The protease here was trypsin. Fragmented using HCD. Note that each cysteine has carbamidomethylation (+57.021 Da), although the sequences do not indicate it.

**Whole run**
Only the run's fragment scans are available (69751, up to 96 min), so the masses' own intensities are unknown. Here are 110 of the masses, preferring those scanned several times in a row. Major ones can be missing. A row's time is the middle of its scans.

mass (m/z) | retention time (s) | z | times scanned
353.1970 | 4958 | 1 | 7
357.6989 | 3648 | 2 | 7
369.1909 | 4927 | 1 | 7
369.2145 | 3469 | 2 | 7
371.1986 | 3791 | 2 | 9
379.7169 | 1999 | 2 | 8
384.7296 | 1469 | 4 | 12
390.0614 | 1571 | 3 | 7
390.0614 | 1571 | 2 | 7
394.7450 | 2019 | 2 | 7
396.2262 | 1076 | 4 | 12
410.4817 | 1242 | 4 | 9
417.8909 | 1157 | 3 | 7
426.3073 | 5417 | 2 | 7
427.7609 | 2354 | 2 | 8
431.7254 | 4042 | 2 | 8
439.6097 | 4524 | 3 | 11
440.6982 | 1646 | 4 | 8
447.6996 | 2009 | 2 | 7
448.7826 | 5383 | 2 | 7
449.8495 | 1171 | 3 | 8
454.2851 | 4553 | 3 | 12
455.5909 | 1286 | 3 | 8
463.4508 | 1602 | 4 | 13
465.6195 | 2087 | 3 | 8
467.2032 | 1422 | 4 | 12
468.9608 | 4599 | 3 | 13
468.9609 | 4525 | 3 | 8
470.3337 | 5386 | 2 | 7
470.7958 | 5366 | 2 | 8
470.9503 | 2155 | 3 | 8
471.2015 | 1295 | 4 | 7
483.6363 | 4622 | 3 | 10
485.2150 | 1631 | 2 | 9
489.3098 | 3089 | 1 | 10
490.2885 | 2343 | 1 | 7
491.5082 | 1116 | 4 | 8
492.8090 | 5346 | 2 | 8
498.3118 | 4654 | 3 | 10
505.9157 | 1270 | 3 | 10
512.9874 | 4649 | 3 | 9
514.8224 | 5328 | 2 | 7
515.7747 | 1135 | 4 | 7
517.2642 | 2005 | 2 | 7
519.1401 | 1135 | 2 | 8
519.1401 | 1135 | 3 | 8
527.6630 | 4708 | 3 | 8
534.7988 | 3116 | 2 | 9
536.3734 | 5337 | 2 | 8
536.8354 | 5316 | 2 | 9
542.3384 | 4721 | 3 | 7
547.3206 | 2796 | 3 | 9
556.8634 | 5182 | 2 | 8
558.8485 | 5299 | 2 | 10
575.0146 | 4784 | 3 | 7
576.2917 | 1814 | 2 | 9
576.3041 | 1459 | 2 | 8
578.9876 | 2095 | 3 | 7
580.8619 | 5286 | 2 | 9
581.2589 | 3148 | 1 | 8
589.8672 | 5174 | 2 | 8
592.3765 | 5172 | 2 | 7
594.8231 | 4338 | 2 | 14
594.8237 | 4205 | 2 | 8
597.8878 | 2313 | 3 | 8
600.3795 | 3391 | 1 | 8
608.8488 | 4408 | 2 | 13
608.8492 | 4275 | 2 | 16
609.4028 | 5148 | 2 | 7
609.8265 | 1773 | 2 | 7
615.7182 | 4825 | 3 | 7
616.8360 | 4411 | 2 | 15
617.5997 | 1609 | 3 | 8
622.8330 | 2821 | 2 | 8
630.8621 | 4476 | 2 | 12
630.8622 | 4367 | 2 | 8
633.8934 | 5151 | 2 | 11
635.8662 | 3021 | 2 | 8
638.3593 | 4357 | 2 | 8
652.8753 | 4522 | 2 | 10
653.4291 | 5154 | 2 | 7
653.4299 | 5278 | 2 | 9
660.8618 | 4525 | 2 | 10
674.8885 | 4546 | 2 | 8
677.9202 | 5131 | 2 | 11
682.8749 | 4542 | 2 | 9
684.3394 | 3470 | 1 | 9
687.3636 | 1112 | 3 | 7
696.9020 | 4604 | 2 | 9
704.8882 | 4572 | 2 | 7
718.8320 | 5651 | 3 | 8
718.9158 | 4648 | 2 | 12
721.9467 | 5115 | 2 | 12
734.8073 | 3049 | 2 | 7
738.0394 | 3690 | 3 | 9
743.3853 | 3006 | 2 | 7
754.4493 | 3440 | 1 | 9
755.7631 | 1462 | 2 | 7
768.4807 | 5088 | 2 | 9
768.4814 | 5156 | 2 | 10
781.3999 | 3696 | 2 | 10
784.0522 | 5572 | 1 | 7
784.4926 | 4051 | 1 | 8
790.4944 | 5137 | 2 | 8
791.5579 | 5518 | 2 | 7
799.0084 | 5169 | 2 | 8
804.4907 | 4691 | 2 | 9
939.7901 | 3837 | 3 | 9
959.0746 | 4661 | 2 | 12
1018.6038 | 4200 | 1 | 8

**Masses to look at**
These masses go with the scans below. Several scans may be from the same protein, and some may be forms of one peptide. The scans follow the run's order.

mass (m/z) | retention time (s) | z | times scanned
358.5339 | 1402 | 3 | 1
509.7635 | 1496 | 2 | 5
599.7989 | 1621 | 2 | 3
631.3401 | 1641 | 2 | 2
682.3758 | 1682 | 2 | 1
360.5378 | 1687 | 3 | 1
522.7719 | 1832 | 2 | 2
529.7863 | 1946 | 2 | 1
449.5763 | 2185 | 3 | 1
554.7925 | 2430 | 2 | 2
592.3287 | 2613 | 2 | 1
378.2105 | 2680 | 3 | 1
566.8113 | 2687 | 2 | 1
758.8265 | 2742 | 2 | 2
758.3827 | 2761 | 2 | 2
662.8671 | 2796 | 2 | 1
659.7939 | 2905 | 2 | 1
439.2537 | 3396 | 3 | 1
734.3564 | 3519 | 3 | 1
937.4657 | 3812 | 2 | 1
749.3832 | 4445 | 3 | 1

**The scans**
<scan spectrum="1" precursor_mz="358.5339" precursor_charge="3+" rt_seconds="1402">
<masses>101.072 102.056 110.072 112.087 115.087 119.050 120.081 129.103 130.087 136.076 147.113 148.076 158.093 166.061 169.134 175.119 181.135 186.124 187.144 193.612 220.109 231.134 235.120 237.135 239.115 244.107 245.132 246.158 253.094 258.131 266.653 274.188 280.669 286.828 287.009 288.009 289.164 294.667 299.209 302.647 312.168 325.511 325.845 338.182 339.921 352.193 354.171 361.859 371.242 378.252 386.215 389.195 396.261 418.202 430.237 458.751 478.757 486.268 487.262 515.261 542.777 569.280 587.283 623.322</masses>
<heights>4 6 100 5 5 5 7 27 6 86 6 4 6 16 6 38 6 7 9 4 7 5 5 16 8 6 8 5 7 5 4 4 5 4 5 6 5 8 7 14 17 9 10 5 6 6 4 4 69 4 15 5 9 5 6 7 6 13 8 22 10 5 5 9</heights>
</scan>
Assignments: 175.12 = y1 +R, 274.19 = y2 +V, 371.24 = y3 +P, 186.12 = y3 2+, 486.27 = y4 +D, 623.32 = y5 +H, 312.17 = y5 2+, 325.51 = y8 3+ +HTL, 237.14 = b2 +VH, 338.18 = b3 +T, 294.67 = b5 2+ +LH, 158.09 = y1-NH3, 478.76 = y8-H2O 2+, 239.12 = internal HT, 253.09 = internal HD, 110.07 = H immonium, 112.09 = R-NH3 immonium, 325.85 = y8 3+ 13C
Proposed peptide: VHTLHDPVR
Conf.: confident

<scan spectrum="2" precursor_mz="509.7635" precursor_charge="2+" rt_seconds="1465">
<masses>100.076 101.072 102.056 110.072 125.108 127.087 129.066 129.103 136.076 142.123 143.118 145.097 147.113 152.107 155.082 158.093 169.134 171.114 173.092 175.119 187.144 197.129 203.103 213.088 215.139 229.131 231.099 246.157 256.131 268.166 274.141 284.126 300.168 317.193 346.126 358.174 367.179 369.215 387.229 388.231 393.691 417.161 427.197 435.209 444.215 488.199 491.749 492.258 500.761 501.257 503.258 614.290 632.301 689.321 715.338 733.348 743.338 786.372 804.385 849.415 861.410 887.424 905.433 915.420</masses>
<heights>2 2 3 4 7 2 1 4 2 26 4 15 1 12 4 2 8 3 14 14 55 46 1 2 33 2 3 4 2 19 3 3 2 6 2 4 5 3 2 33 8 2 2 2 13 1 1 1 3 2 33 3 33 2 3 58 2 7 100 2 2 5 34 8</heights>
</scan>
Assignments: 175.12 = y1 +R, 246.16 = y2 +A, 317.19 = y3 +A, 388.23 = y4 +A, 503.26 = y5 +D, 632.30 = y6 +E, 733.35 = y7 +T, 367.18 = y7 2+, 804.39 = y8 +A, 905.43 = y9 +T, 215.14 = b2 +LT, 387.23 = b4 +AT, 158.09 = y1-NH3, 229.13 = y2-NH3, 300.17 = y3-NH3, 614.29 = y6-H2O, 715.34 = y7-H2O, 358.17 = y7-H2O 2+, 786.37 = y8-H2O, 393.69 = y8-H2O 2+, 887.42 = y9-H2O, 444.22 = y9-H2O 2+, 197.13 = b2-H2O, 268.17 = b3-H2O, 369.22 = b4-H2O, 187.14 = a2, 500.76 = prec-H2O 2+, 145.10 = internal TA-CO, 155.08 = internal TA-H2O, 173.09 = internal TA, 203.10 = internal TE-CO, 213.09 = internal TE-H2O, 231.10 = internal TE, 256.13 = internal TAT-H2O, 274.14 = internal TAT, 346.13 = internal TED, 417.16 = internal ATED, 102.06 = E immonium
Proposed peptide: LTATEDAAAR
Conf.: confident

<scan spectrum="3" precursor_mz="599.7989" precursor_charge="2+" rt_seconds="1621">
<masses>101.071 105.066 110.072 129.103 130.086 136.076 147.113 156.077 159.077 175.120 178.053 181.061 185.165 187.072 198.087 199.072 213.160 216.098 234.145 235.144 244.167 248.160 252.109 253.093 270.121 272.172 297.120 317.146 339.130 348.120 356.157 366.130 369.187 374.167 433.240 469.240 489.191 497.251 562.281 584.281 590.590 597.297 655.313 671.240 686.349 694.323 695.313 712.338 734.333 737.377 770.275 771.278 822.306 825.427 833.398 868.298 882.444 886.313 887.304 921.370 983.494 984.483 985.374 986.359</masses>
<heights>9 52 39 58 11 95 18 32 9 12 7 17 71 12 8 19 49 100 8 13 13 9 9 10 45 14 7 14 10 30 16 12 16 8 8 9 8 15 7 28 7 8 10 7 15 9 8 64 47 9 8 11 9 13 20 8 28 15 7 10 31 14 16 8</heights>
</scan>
Assignments: 156.08 = y1 +H, 270.12 = y2 +N, 369.19 = y3 +V, 497.25 = y5 +GA, 584.28 = y6 +S, 655.31 = y7 +A, 712.34 = y8 +G, 825.43 = y9 +L, 882.44 = y10 +G, 983.49 = y11 +T, 216.10 = b2 +SQ, 317.15 = b3 +T, 374.17 = b4 +G, 252.11 = y2-H2O, 253.09 = y2-NH3, 694.32 = y8-H2O, 695.31 = y8-NH3, 198.09 = b2-H2O, 199.07 = b2-NH3, 356.16 = b4-H2O, 469.24 = b5-H2O, 597.30 = b7-H2O, 159.08 = internal TG, 101.07 = Q immonium, 110.07 = H immonium
Proposed peptide: SQTGLGASGAVNH
Conf.: confident

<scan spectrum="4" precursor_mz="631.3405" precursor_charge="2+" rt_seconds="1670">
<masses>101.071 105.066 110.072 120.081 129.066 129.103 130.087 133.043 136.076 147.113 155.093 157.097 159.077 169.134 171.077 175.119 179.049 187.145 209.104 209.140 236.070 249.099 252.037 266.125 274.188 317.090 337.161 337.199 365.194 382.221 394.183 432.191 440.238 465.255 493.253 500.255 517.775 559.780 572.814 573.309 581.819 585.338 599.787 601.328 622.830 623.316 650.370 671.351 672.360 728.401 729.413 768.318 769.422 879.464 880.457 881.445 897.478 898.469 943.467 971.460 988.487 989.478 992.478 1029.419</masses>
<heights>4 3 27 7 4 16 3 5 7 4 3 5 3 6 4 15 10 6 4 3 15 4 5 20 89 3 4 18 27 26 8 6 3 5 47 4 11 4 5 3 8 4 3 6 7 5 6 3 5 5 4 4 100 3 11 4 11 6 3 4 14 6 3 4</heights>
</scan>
Assignments: 175.12 = y1 +R, 274.19 = y2 +V, 585.34 = y5 +PVD, 769.42 = y7 +PS, 897.48 = y8 +Q, 517.78 = y9 2+ +H, 157.10 = b2 +VG, 365.19 = b4 +AH, 493.25 = b5 +Q, 988.49 = b10, 879.46 = y8-H2O, 880.46 = y8-NH3, 440.24 = y8-H2O 2+, 971.46 = b10-NH3, 129.10 = a2, 337.20 = a4, 465.26 = a5, 622.83 = prec-NH3 2+, 129.07 = internal GA, 209.10 = internal AH, 266.13 = internal HQ, 337.16 = internal AHQ, 394.18 = internal GAHQ, 101.07 = Q immonium, 110.07 = H immonium
Proposed peptide: VGAHQPSPVDVR
Conf.: confident

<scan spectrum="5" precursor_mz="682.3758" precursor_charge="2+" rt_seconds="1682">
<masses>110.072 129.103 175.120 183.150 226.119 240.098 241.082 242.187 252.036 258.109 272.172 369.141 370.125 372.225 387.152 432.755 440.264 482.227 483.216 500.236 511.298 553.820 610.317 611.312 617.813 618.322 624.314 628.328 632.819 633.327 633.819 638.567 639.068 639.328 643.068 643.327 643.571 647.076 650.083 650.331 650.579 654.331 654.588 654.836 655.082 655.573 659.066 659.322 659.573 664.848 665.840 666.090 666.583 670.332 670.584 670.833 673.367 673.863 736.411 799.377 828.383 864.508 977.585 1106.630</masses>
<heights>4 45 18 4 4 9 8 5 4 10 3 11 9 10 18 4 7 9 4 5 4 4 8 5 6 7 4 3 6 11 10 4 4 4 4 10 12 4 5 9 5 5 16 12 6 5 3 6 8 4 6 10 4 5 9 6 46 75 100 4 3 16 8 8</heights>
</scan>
Assignments: 175.12 = y1 +R, 272.17 = y2 +P, 440.26 = y4 +PA, 511.30 = y5 +A, 736.41 = y7 +PQ, 864.51 = y8 +K, 432.76 = y8 2+, 977.59 = y9 +L, 1106.63 = y10 +E, 553.82 = y10 2+, 258.11 = b2 +QE, 387.15 = b3 +E, 500.24 = b4 +L, 628.33 = b5 +K, 240.10 = b2-H2O, 241.08 = b2-NH3, 369.14 = b3-H2O, 370.13 = b3-NH3, 482.23 = b4-H2O, 483.22 = b4-NH3, 610.32 = b5-H2O, 611.31 = b5-NH3, 673.37 = prec-H2O 2+, 673.86 = prec-NH3 2+, 226.12 = internal PQ, 242.19 = internal LK
Proposed peptide: QEELKPQAPAPR
Conf.: confident

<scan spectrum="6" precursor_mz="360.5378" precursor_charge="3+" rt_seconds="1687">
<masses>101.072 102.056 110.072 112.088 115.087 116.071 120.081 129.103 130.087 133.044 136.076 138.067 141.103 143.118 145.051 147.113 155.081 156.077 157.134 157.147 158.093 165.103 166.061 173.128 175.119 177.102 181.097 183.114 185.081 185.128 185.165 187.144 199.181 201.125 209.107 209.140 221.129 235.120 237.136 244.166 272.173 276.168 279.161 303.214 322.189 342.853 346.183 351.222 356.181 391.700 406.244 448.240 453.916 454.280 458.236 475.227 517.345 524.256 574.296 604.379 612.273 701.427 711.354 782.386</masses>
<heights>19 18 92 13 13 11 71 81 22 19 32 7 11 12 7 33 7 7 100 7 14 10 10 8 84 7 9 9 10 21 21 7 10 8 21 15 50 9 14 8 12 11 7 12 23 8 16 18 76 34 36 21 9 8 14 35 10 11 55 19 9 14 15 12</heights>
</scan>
Assignments: 175.12 = y1 +R, 346.18 = y3 +GN, 475.23 = y4 +E, 574.30 = y5 +V, 711.35 = y6 +H, 356.18 = y6 2+, 782.39 = y7 +A, 391.70 = y7 2+, 448.24 = y8 2+ +I, 185.13 = b2 +AI, 158.09 = y1-NH3, 157.13 = a2, 209.14 = internal HV-CO, 237.14 = internal HV, 322.19 = internal IAH, 102.06 = E immonium, 110.07 = H immonium, 112.09 = R-NH3 immonium
Proposed peptide: AIIAHVEGNR
Conf.: confident

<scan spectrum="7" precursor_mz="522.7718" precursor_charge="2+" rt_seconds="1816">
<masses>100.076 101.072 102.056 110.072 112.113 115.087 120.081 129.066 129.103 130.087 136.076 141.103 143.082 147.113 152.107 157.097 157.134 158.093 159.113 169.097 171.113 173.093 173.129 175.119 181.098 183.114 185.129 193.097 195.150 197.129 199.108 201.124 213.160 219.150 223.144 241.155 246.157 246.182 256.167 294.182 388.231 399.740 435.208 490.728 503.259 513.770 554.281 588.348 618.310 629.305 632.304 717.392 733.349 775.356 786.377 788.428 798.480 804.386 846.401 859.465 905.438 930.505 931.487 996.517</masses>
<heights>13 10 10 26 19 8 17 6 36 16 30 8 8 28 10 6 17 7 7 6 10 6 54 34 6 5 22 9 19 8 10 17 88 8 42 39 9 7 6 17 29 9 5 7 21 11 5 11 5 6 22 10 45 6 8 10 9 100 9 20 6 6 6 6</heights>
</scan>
Compared with scan 2, the neutral mass is about 26.02 Da heavier. The peaks in common include that scan's y1, y2, y4, y5, y6, y7, y8 and y9. Moved by the same mass: scan 2's b2 to 241.16.
Assignments: 175.12 = y1 +R, 246.16 = y2 +A, 388.23 = y4 +AA, 503.26 = y5 +D, 632.30 = y6 +E, 733.35 = y7 +T, 804.39 = y8 +A, 905.44 = y9 +T, 241.16 = b2 +[Delta:H(2)C(2)]-LT, 158.09 = y1-NH3, 786.38 = y8-H2O, 223.14 = b2-H2O, 294.18 = b3-H2O, 112.11 = a1, 213.16 = a2, 513.77 = prec-H2O 2+, 115.09 = internal AA-CO, 143.08 = internal AA, 173.09 = internal TA, 102.06 = E immonium
Proposed peptide: [Delta:H(2)C(2)]-LTATEDAAAR
Conf.: likely

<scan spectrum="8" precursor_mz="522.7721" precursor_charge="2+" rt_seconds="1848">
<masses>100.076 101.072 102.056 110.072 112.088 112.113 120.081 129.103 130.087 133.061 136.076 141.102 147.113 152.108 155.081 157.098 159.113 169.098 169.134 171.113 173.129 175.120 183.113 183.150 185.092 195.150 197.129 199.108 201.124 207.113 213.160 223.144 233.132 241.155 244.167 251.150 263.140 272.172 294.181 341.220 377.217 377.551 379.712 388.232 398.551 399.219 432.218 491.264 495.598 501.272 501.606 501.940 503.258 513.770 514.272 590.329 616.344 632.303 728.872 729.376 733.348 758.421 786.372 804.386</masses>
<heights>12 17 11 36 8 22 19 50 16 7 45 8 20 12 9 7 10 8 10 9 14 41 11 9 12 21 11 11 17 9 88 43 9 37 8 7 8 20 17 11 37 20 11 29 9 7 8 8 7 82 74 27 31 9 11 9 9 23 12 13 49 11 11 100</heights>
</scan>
Against scan 2, the neutral mass is about 26.02 Da heavier. Shared peaks include that scan's y1, y4, y5, y6, y7 and y8. Moved by the same mass: scan 2's b2 to 241.16.
Assignments: 175.12 = y1 +R, 388.23 = y4 +AAA, 503.26 = y5 +D, 632.30 = y6 +E, 733.35 = y7 +T, 804.39 = y8 +A, 241.16 = b2 +[Delta:H(2)C(2)]-LT, 786.37 = y8-H2O, 223.14 = b2-H2O, 294.18 = b3-H2O, 112.11 = a1, 213.16 = a2, 513.77 = prec-H2O 2+, 102.06 = E immonium, 112.09 = R-NH3 immonium, 514.27 = prec-H2O 2+ 13C
Proposed peptide: [Delta:H(2)C(2)]-LTATEDAAAR
Conf.: likely

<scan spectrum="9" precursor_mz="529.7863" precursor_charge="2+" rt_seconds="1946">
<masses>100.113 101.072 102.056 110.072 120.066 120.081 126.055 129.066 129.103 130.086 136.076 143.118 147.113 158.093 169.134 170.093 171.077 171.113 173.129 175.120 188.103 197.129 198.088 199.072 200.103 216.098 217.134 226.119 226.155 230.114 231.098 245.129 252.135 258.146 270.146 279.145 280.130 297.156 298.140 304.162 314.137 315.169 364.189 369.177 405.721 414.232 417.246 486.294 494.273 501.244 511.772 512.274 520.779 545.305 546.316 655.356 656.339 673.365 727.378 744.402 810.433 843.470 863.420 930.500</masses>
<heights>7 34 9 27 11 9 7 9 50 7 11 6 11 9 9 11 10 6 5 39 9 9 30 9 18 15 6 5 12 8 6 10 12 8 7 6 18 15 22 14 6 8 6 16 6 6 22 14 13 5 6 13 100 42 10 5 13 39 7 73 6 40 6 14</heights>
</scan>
Assignments: 175.12 = y1 +R, 304.16 = y2 +E, 417.25 = y3 +L, 545.31 = y4 +Q, 673.37 = y5 +Q, 744.40 = y6 +A, 843.47 = y7 +V, 930.50 = y8 +S, 216.10 = b2 +QS, 315.17 = b3 +V, 158.09 = y1-NH3, 655.36 = y5-H2O, 656.34 = y5-NH3, 727.38 = y6-NH3, 364.19 = y6-NH3 2+, 198.09 = b2-H2O, 199.07 = b2-NH3, 297.16 = b3-H2O, 298.14 = b3-NH3, 369.18 = b4-NH3, 101.07 = a1, 188.10 = a2, 520.78 = prec-H2O 2+, 143.12 = internal VA-CO, 171.11 = internal VA, 200.10 = internal AQ, 258.15 = internal SVA, 102.06 = E immonium
Proposed peptide: QSVAQQLER
Conf.: confident

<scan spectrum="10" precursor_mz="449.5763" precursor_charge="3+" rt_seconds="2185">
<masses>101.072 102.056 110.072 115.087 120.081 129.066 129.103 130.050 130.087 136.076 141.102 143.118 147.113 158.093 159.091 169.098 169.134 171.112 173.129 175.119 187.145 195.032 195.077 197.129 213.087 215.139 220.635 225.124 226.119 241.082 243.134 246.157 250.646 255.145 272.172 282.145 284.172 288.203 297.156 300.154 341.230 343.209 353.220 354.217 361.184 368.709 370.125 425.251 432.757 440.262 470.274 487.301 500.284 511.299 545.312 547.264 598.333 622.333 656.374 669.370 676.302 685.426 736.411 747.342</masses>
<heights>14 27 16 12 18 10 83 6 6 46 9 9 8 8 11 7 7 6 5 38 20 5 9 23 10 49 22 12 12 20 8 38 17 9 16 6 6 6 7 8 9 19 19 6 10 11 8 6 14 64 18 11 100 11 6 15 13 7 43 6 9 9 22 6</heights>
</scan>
Compared with scan 5, this peptide measures about 17.03 Da lighter. The peaks in common include scan 5's y1, y2, y4, y5, y7 and y8 2+. Shifted by that mass: that scan's b2 to 241.08, b3 to 370.13.
Assignments: 175.12 = y1 +R, 272.17 = y2 +P, 343.21 = y3 +A, 440.26 = y4 +P, 220.64 = y4 2+, 511.30 = y5 +A, 736.41 = y7 +PQ, 368.71 = y7 2+, 432.76 = y8 2+ +K, 241.08 = b2 +[Gln->pyro-Glu]-QE, 370.13 = b3 +E, 158.09 = y1-NH3, 255.15 = y2-NH3, 622.33 = y6-NH3, 545.31 = y10-NH3 2+, 213.09 = a2, 297.16 = internal PQA, 354.22 = internal KPQ, 425.25 = internal KPQA, 101.07 = Q immonium, 102.06 = E immonium
Proposed peptide: [Gln->pyro-Glu]-QEELKPQAPAPR
Conf.: confident

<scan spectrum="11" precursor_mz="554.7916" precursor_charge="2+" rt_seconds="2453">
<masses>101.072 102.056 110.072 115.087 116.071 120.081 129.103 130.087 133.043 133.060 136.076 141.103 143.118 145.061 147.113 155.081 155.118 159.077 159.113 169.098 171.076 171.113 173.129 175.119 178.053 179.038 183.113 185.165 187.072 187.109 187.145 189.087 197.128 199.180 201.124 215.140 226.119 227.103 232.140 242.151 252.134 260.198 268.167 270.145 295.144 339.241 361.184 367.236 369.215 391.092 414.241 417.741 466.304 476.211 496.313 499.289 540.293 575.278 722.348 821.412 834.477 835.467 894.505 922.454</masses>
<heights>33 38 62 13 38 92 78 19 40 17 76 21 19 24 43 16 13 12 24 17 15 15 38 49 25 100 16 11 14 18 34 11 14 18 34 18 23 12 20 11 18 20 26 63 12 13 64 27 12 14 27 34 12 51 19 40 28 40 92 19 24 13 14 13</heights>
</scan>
Assignments: 175.12 = y1 +R, 232.14 = y2 +G, 361.18 = y3 +E, 476.21 = y4 +N[Deamidated], 575.28 = y5 +V, 722.35 = y6 +F, 821.41 = y7 +V, 922.45 = y8 +T, 187.11 = b2 +VS, 169.10 = b2-H2O, 270.15 = b3-H2O, 369.22 = b4-H2O, 159.11 = a2, 102.06 = E immonium, 120.08 = F immonium
Proposed peptide: VSTVFVN[Deamidated]EGR
Conf.: confident

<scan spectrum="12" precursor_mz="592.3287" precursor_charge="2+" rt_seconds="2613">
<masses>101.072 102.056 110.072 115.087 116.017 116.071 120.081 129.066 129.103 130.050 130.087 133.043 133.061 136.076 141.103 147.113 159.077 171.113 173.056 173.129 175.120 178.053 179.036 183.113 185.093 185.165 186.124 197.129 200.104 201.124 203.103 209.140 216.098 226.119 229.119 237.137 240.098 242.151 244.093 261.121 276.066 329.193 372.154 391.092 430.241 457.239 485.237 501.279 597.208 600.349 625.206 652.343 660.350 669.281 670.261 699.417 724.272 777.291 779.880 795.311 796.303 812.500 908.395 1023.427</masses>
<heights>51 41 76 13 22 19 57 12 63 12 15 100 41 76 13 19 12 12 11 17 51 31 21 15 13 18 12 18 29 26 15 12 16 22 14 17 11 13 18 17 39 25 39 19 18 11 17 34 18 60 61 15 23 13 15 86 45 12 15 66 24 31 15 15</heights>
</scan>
Assignments: 175.12 = y1 +R, 329.19 = y3 +PG, 430.24 = y4 +T, 501.28 = y5 +A, 600.35 = y6 +V, 699.42 = y7 +V, 812.50 = y8 +I, 173.06 = b2 +N[Deamidated]G, 244.09 = b3 +A, 372.15 = b4 +Q, 485.24 = b5 +I, 216.10 = a3, 457.24 = a5, 101.07 = Q immonium
Proposed peptide: N[Deamidated]GAQIVVATPGR
Conf.: confident

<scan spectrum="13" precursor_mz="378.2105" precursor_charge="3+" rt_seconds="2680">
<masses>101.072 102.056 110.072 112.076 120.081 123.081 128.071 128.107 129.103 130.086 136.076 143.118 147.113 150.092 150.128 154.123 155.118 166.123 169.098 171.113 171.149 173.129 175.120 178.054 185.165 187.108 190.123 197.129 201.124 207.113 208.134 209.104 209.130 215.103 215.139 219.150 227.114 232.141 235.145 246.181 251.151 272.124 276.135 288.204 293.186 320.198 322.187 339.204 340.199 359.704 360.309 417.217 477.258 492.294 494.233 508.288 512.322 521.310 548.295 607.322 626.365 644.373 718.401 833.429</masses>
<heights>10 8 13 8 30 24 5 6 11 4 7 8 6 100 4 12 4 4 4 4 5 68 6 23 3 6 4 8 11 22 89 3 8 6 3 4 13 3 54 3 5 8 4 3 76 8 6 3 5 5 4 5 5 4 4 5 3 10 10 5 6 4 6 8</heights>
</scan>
Assignments: 227.11 = y2 +HA, 340.20 = y3 +I, 477.26 = y4 +H, 548.30 = y5 +A, 718.40 = y7 +GI, 359.70 = y7 2+, 833.43 = y8 +D, 417.22 = y8 2+, 201.12 = b2 +TV, 209.10 = y2-H2O, 322.19 = y3-H2O, 173.13 = a2, 110.07 = H immonium
Proposed peptide: TVVDGIAHIHA
Conf.: confident

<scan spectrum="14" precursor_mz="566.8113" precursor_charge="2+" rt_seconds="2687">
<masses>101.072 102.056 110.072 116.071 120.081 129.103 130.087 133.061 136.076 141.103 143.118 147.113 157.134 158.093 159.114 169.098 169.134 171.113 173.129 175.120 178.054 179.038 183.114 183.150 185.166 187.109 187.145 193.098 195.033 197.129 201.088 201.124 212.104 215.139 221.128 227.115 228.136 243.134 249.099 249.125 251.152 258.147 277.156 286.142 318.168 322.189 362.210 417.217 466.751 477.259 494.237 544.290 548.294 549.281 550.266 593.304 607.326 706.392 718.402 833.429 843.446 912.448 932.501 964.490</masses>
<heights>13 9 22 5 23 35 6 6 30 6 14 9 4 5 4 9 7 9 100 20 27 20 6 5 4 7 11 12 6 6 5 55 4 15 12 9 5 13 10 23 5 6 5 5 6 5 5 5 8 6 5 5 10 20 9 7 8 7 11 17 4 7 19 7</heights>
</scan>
The same neutral mass as scan 13, in a different charge state and at about the same time. Recurring here: scan 13's b2, y2, y4, y5, y7, y8 and y8 2+.
Assignments: 227.12 = y2 +HA, 477.26 = y4 +HI, 548.29 = y5 +A, 718.40 = y7 +GI, 833.43 = y8 +D, 417.22 = y8 2+, 932.50 = y9 +V, 466.75 = y9 2+, 201.12 = b2 +TV, 322.19 = y3-H2O, 183.11 = b2-H2O, 173.13 = a2, 286.14 = internal DGI, 110.07 = H immonium
Proposed peptide: TVVDGIAHIHA
Conf.: confident

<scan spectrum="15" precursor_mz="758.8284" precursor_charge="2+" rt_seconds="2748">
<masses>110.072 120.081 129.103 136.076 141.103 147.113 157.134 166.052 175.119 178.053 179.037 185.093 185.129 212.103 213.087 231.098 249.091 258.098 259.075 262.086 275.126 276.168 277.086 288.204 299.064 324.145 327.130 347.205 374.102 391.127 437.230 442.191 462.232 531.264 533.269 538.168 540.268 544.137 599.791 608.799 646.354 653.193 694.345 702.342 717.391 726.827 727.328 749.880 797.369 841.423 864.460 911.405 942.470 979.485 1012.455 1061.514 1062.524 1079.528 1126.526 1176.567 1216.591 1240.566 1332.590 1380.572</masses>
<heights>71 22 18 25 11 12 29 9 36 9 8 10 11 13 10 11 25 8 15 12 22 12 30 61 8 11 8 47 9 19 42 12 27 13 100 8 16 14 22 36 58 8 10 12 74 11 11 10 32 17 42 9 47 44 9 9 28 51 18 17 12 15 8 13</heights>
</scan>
Assignments: 175.12 = y1 +R, 276.17 = y2 +T, 347.21 = y3 +A, 462.23 = y4 +D, 533.27 = y5 +A, 646.35 = y6 +I, 717.39 = y7 +A, 864.46 = y8 +F, 979.49 = y9 +D, 1126.53 = y10 +M[Oxidation], 1240.57 = y11 +N, 277.09 = b2 +M[Oxidation]E, 391.13 = b3 +N, 538.17 = b4 +M[Oxidation], 653.19 = b5 +D, 1062.52 = y10-CH4SO, 1176.57 = y11-CH4SO, 213.09 = b2-CH4SO, 259.08 = b2-H2O, 327.13 = b3-CH4SO, 374.10 = b3-NH3, 249.09 = a2, 726.83 = prec-CH4SO 2+, 157.13 = internal AI-CO, 185.13 = internal AI, 262.09 = internal NM[Oxidation], 120.08 = F immonium, 727.33 = prec-CH4SO 2+ 13C
Proposed peptide: M[Oxidation]ENM[Oxidation]DFAIADATR
Conf.: confident

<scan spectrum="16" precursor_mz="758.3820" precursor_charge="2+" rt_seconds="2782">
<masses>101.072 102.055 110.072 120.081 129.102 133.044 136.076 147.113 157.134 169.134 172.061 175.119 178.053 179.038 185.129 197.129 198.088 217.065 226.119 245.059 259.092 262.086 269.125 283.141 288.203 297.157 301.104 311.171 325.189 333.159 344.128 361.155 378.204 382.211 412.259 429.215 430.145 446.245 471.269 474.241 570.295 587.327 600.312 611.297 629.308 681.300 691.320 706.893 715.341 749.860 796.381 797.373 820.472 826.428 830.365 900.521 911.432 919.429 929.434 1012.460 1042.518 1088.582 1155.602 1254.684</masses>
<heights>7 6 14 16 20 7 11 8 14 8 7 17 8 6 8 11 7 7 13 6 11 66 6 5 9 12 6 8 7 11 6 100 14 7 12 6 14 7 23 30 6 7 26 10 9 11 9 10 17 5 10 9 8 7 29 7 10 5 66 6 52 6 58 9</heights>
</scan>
Assignments: 175.12 = y1 +R, 471.27 = y4 +PQA, 600.31 = y5 +E, 715.34 = y6 +D, 830.37 = y7 +D, 929.43 = y8 +V, 1042.52 = y9 +I, 1155.60 = y10 +L, 262.09 = b2 +M[Oxidation]N, 361.16 = b3 +V, 474.24 = b4 +L, 587.33 = b5 +I, 911.43 = y8-H2O, 198.09 = b2-CH4SO, 245.06 = b2-NH3, 297.16 = b3-CH4SO, 344.13 = b3-NH3, 570.30 = b5-NH3, 333.16 = a3, 446.25 = a4, 749.86 = prec-NH3 2+, 226.12 = internal PQ, 101.07 = Q immonium, 102.06 = E immonium
Proposed peptide: M[Oxidation]NVLIVDDEPQAR
Conf.: confident

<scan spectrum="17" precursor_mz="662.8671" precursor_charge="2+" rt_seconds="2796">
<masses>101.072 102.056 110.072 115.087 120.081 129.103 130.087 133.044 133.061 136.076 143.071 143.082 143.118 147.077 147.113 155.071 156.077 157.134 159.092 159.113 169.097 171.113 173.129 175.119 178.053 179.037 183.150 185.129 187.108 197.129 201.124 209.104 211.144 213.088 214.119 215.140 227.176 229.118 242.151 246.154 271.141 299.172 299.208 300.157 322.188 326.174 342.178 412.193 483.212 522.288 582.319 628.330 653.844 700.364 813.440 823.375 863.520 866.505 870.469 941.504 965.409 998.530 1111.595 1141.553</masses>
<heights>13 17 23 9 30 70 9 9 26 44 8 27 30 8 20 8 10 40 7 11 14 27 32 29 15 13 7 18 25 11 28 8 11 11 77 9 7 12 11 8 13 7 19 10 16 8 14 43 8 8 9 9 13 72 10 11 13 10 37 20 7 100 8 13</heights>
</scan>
Assignments: 175.12 = y1 +R, 246.15 = y2 +A, 700.36 = y6, 813.44 = y7 +L, 870.47 = y8 +G, 941.50 = y9 +A, 998.53 = y10 +G, 143.08 = b2 +AA, 214.12 = b3 +A, 115.09 = a2, 242.15 = internal AIG, 299.17 = internal IGAG, 326.17 = internal PVE, 102.06 = E immonium
Proposed peptide: AAAIGAGLPVEEAR
Conf.: confident

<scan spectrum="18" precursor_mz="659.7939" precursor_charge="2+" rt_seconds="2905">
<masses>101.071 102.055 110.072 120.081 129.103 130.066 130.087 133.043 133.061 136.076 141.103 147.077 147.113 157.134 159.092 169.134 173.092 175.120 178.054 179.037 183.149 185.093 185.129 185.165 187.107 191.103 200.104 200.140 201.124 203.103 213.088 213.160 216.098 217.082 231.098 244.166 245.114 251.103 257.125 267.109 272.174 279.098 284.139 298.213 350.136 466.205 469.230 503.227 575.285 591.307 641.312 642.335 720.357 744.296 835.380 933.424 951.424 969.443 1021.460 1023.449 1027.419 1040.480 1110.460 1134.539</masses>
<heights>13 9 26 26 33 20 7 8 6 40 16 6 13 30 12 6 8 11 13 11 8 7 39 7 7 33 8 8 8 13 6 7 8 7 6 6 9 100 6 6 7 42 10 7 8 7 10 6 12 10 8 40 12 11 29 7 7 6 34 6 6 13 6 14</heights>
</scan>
Assignments: 191.10 = y2 +TA, 575.29 = y5 +PWT, 969.44 = y8 +QEH, 1040.48 = y9 +A, 279.10 = b2 +DY, 350.14 = b3 +A, 744.30 = b6 +QEH, 1027.42 = b8 +PW, 173.09 = y2-H2O, 1023.45 = y9-NH3, 1110.46 = b9-H2O, 251.10 = a2, 466.21 = internal AQEH, 101.07 = Q immonium, 102.06 = E immonium, 110.07 = H immonium, 136.08 = Y immonium, 159.09 = W immonium
Proposed peptide: DYAQEHPWTTA
Conf.: confident

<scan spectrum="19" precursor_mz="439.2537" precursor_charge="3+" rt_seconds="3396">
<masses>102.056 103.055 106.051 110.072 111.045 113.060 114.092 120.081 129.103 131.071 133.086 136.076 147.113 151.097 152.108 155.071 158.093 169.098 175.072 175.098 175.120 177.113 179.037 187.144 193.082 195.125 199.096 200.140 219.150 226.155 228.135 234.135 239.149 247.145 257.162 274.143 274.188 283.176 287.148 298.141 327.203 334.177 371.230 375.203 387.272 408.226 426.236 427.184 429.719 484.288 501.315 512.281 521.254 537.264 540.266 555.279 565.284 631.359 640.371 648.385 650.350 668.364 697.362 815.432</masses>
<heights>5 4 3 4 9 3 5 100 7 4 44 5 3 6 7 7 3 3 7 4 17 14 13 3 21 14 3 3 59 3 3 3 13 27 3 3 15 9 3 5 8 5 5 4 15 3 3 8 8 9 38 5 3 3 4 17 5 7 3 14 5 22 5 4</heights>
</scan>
Assignments: 175.12 = y1 +R, 274.19 = y2 +V, 387.27 = y3 +L, 501.32 = y4 +N, 648.39 = y5 +F, 226.16 = b2 +KP, 426.24 = b4 +AE, 555.28 = b5 +E, 668.36 = b6 +L, 815.43 = b7 +F, 158.09 = y1-NH3, 257.16 = y2-NH3, 484.29 = y4-NH3, 631.36 = y5-NH3, 537.26 = b5-H2O, 650.35 = b6-H2O, 640.37 = a6, 169.10 = internal PA, 200.14 = internal NL-CO, 228.14 = internal NL, 298.14 = internal PAE, 327.20 = internal NLV, 375.20 = internal LFN, 427.18 = internal PAEE, 540.27 = internal PAEEL, 102.06 = E immonium, 120.08 = F immonium
Proposed peptide: KPAEELFNLVR
Conf.: confident

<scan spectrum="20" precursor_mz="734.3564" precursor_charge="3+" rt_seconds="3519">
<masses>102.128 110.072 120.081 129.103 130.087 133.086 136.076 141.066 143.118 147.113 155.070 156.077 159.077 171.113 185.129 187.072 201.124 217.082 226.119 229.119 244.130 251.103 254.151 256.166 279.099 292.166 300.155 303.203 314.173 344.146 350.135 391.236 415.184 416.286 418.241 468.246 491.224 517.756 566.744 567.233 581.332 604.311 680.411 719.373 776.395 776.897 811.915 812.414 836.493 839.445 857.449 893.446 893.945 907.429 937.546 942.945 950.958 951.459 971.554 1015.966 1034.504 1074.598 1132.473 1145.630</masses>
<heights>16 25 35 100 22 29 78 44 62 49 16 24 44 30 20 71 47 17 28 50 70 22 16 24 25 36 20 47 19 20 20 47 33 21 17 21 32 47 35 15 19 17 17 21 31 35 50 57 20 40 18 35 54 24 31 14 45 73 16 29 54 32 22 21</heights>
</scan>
Assignments: 147.11 = y1 +K, 303.20 = y3 +GV, 416.29 = y4 +I, 836.49 = y8, 937.55 = y9 +T, 1074.60 = y10 +H, 1145.63 = y11 +A, 719.37 = y13 2+ +YE, 776.40 = y14 2+ +N, 811.92 = y15 2+ +A, 893.45 = y16 2+ +Y, 950.96 = y17 2+ +D, 187.07 = b2 +AD, 300.16 = b3 +I, 415.18 = b4 +D, 129.10 = y1-H2O, 130.09 = y1-NH3, 159.08 = a2, 344.15 = internal DID, 350.14 = internal DYA, 110.07 = H immonium, 136.08 = Y immonium, 776.90 = y14 2+ 13C, 812.41 = y15 2+ 13C, 893.95 = y16 2+ 13C, 951.46 = y17 2+ 13C
Proposed peptide: ADIDYANYEAHTTYGVIGVK via the M+1 peak
Conf.: possible
Runners-up: ADIDYAN[Deamidated]YEAHTTYGVIGVK [unlikely]
The extra dalton could be deamidation or an isotope peak.

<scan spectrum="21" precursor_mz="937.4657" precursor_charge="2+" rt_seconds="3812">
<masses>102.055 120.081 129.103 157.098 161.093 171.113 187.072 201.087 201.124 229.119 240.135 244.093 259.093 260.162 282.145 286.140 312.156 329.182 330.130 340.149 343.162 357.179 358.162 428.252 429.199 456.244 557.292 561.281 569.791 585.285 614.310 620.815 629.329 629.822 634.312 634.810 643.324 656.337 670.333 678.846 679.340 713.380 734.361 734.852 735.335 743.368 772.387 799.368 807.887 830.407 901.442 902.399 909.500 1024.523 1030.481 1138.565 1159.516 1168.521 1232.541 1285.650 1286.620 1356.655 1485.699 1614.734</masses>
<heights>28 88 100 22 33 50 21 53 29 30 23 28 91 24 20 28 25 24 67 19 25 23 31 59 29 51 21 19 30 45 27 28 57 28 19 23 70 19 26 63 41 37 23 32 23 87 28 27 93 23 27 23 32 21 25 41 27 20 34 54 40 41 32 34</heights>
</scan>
Assignments: 161.09 = y2 +AA, 260.16 = y3 +V, 157.10 = b2 +VG, 286.14 = b3 +E, 343.16 = b4 +G, 456.24 = b5 +I, 585.29 = b6 +E, 713.38 = b7 +K, 909.50 = b9 +PV, 1024.52 = b10 +D, 1138.57 = b11 +N, 569.79 = b11 2+, 1285.65 = b12 +F, 643.32 = b12 2+, 1356.66 = b13 +A, 678.85 = b13 2+, 1485.70 = b14 +E, 743.37 = b14 2+, 1614.73 = b15 +E, 807.89 = b15 2+, 561.28 = b11-NH3 2+, 634.31 = b12-H2O 2+, 634.81 = b12-NH3 2+, 670.33 = b13-NH3 2+, 734.36 = b14-H2O 2+, 734.85 = b14-NH3 2+, 799.37 = b15-NH3 2+, 129.10 = a2, 428.25 = a5, 557.29 = a6, 171.11 = internal GI, 187.07 = internal GE, 201.09 = internal AE, 201.12 = internal EV-CO, 229.12 = internal EV, 244.09 = internal GEG, 259.09 = internal EE, 312.16 = internal PVD, 330.13 = internal AEE, 340.15 = internal EEV-H2O, 357.18 = internal GEGI, 358.16 = internal EEV, 429.20 = internal EGIE, 102.06 = E immonium, 120.08 = F immonium
Proposed peptide: VGEGIEKPVDNFAEEVAA
Conf.: confident

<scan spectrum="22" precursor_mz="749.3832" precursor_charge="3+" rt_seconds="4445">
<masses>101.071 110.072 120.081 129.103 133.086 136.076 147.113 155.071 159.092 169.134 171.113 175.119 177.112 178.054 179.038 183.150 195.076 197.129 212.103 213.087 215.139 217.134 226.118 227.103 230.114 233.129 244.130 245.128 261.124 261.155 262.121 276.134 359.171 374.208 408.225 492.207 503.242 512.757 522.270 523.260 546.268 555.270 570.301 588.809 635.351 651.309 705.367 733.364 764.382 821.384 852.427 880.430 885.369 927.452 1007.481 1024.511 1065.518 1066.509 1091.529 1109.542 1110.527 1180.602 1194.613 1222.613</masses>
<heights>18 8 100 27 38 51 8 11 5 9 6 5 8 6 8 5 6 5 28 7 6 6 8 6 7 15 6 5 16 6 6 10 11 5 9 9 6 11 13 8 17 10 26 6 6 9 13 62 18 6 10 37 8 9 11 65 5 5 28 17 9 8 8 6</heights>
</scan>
Assignments: 147.11 = y1 +K, 261.16 = y2 +N, 408.23 = y3 +F, 522.27 = y4 +N, 651.31 = y5 +E, 764.38 = y6 +L, 927.45 = y7 +Y, 1024.51 = y8 +P, 512.76 = y8 2+, 570.30 = b5, 733.36 = b6 +Y, 880.43 = b7 +F, 1109.54 = b9 +QT, 555.27 = b9 2+, 1222.61 = b10 +L, 129.10 = y1-H2O, 244.13 = y2-NH3, 1007.48 = y8-NH3, 1091.53 = b9-H2O, 546.27 = b9-H2O 2+, 705.37 = a6, 197.13 = internal TL-H2O, 212.10 = internal QT-H2O, 215.14 = internal TL, 230.11 = internal QT, 233.13 = internal PY-CO, 261.12 = internal PY, 276.13 = internal FQ, 374.21 = internal LPY, 101.07 = Q immonium, 120.08 = F immonium, 136.08 = Y immonium
Proposed peptide: RLDANYFQTLPYLENFNK
Conf.: confident

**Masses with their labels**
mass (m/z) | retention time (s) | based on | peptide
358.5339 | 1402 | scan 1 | VHTLHDPVR
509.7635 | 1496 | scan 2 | LTATEDAAAR
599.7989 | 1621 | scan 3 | SQTGLGASGAVNH
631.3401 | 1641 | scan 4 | VGAHQPSPVDVR
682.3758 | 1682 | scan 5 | QEELKPQAPAPR
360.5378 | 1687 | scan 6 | AIIAHVEGNR
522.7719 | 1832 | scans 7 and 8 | [Delta:H(2)C(2)]-LTATEDAAAR (uncertain)
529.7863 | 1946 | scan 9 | QSVAQQLER
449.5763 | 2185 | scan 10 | [Gln->pyro-Glu]-QEELKPQAPAPR
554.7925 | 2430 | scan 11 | VSTVFVN[Deamidated]EGR
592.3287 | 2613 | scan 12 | N[Deamidated]GAQIVVATPGR
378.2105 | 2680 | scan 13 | TVVDGIAHIHA
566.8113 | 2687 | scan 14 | TVVDGIAHIHA
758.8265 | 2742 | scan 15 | M[Oxidation]ENM[Oxidation]DFAIADATR
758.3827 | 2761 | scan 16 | M[Oxidation]NVLIVDDEPQAR
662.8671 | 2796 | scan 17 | AAAIGAGLPVEEAR
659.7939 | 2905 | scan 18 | DYAQEHPWTTA
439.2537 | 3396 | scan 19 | KPAEELFNLVR
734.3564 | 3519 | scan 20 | ADIDYANYEAHTTYGVIGVK via the M+1 peak (uncertain)
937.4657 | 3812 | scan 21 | VGEGIEKPVDNFAEEVAA
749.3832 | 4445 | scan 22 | RLDANYFQTLPYLENFNK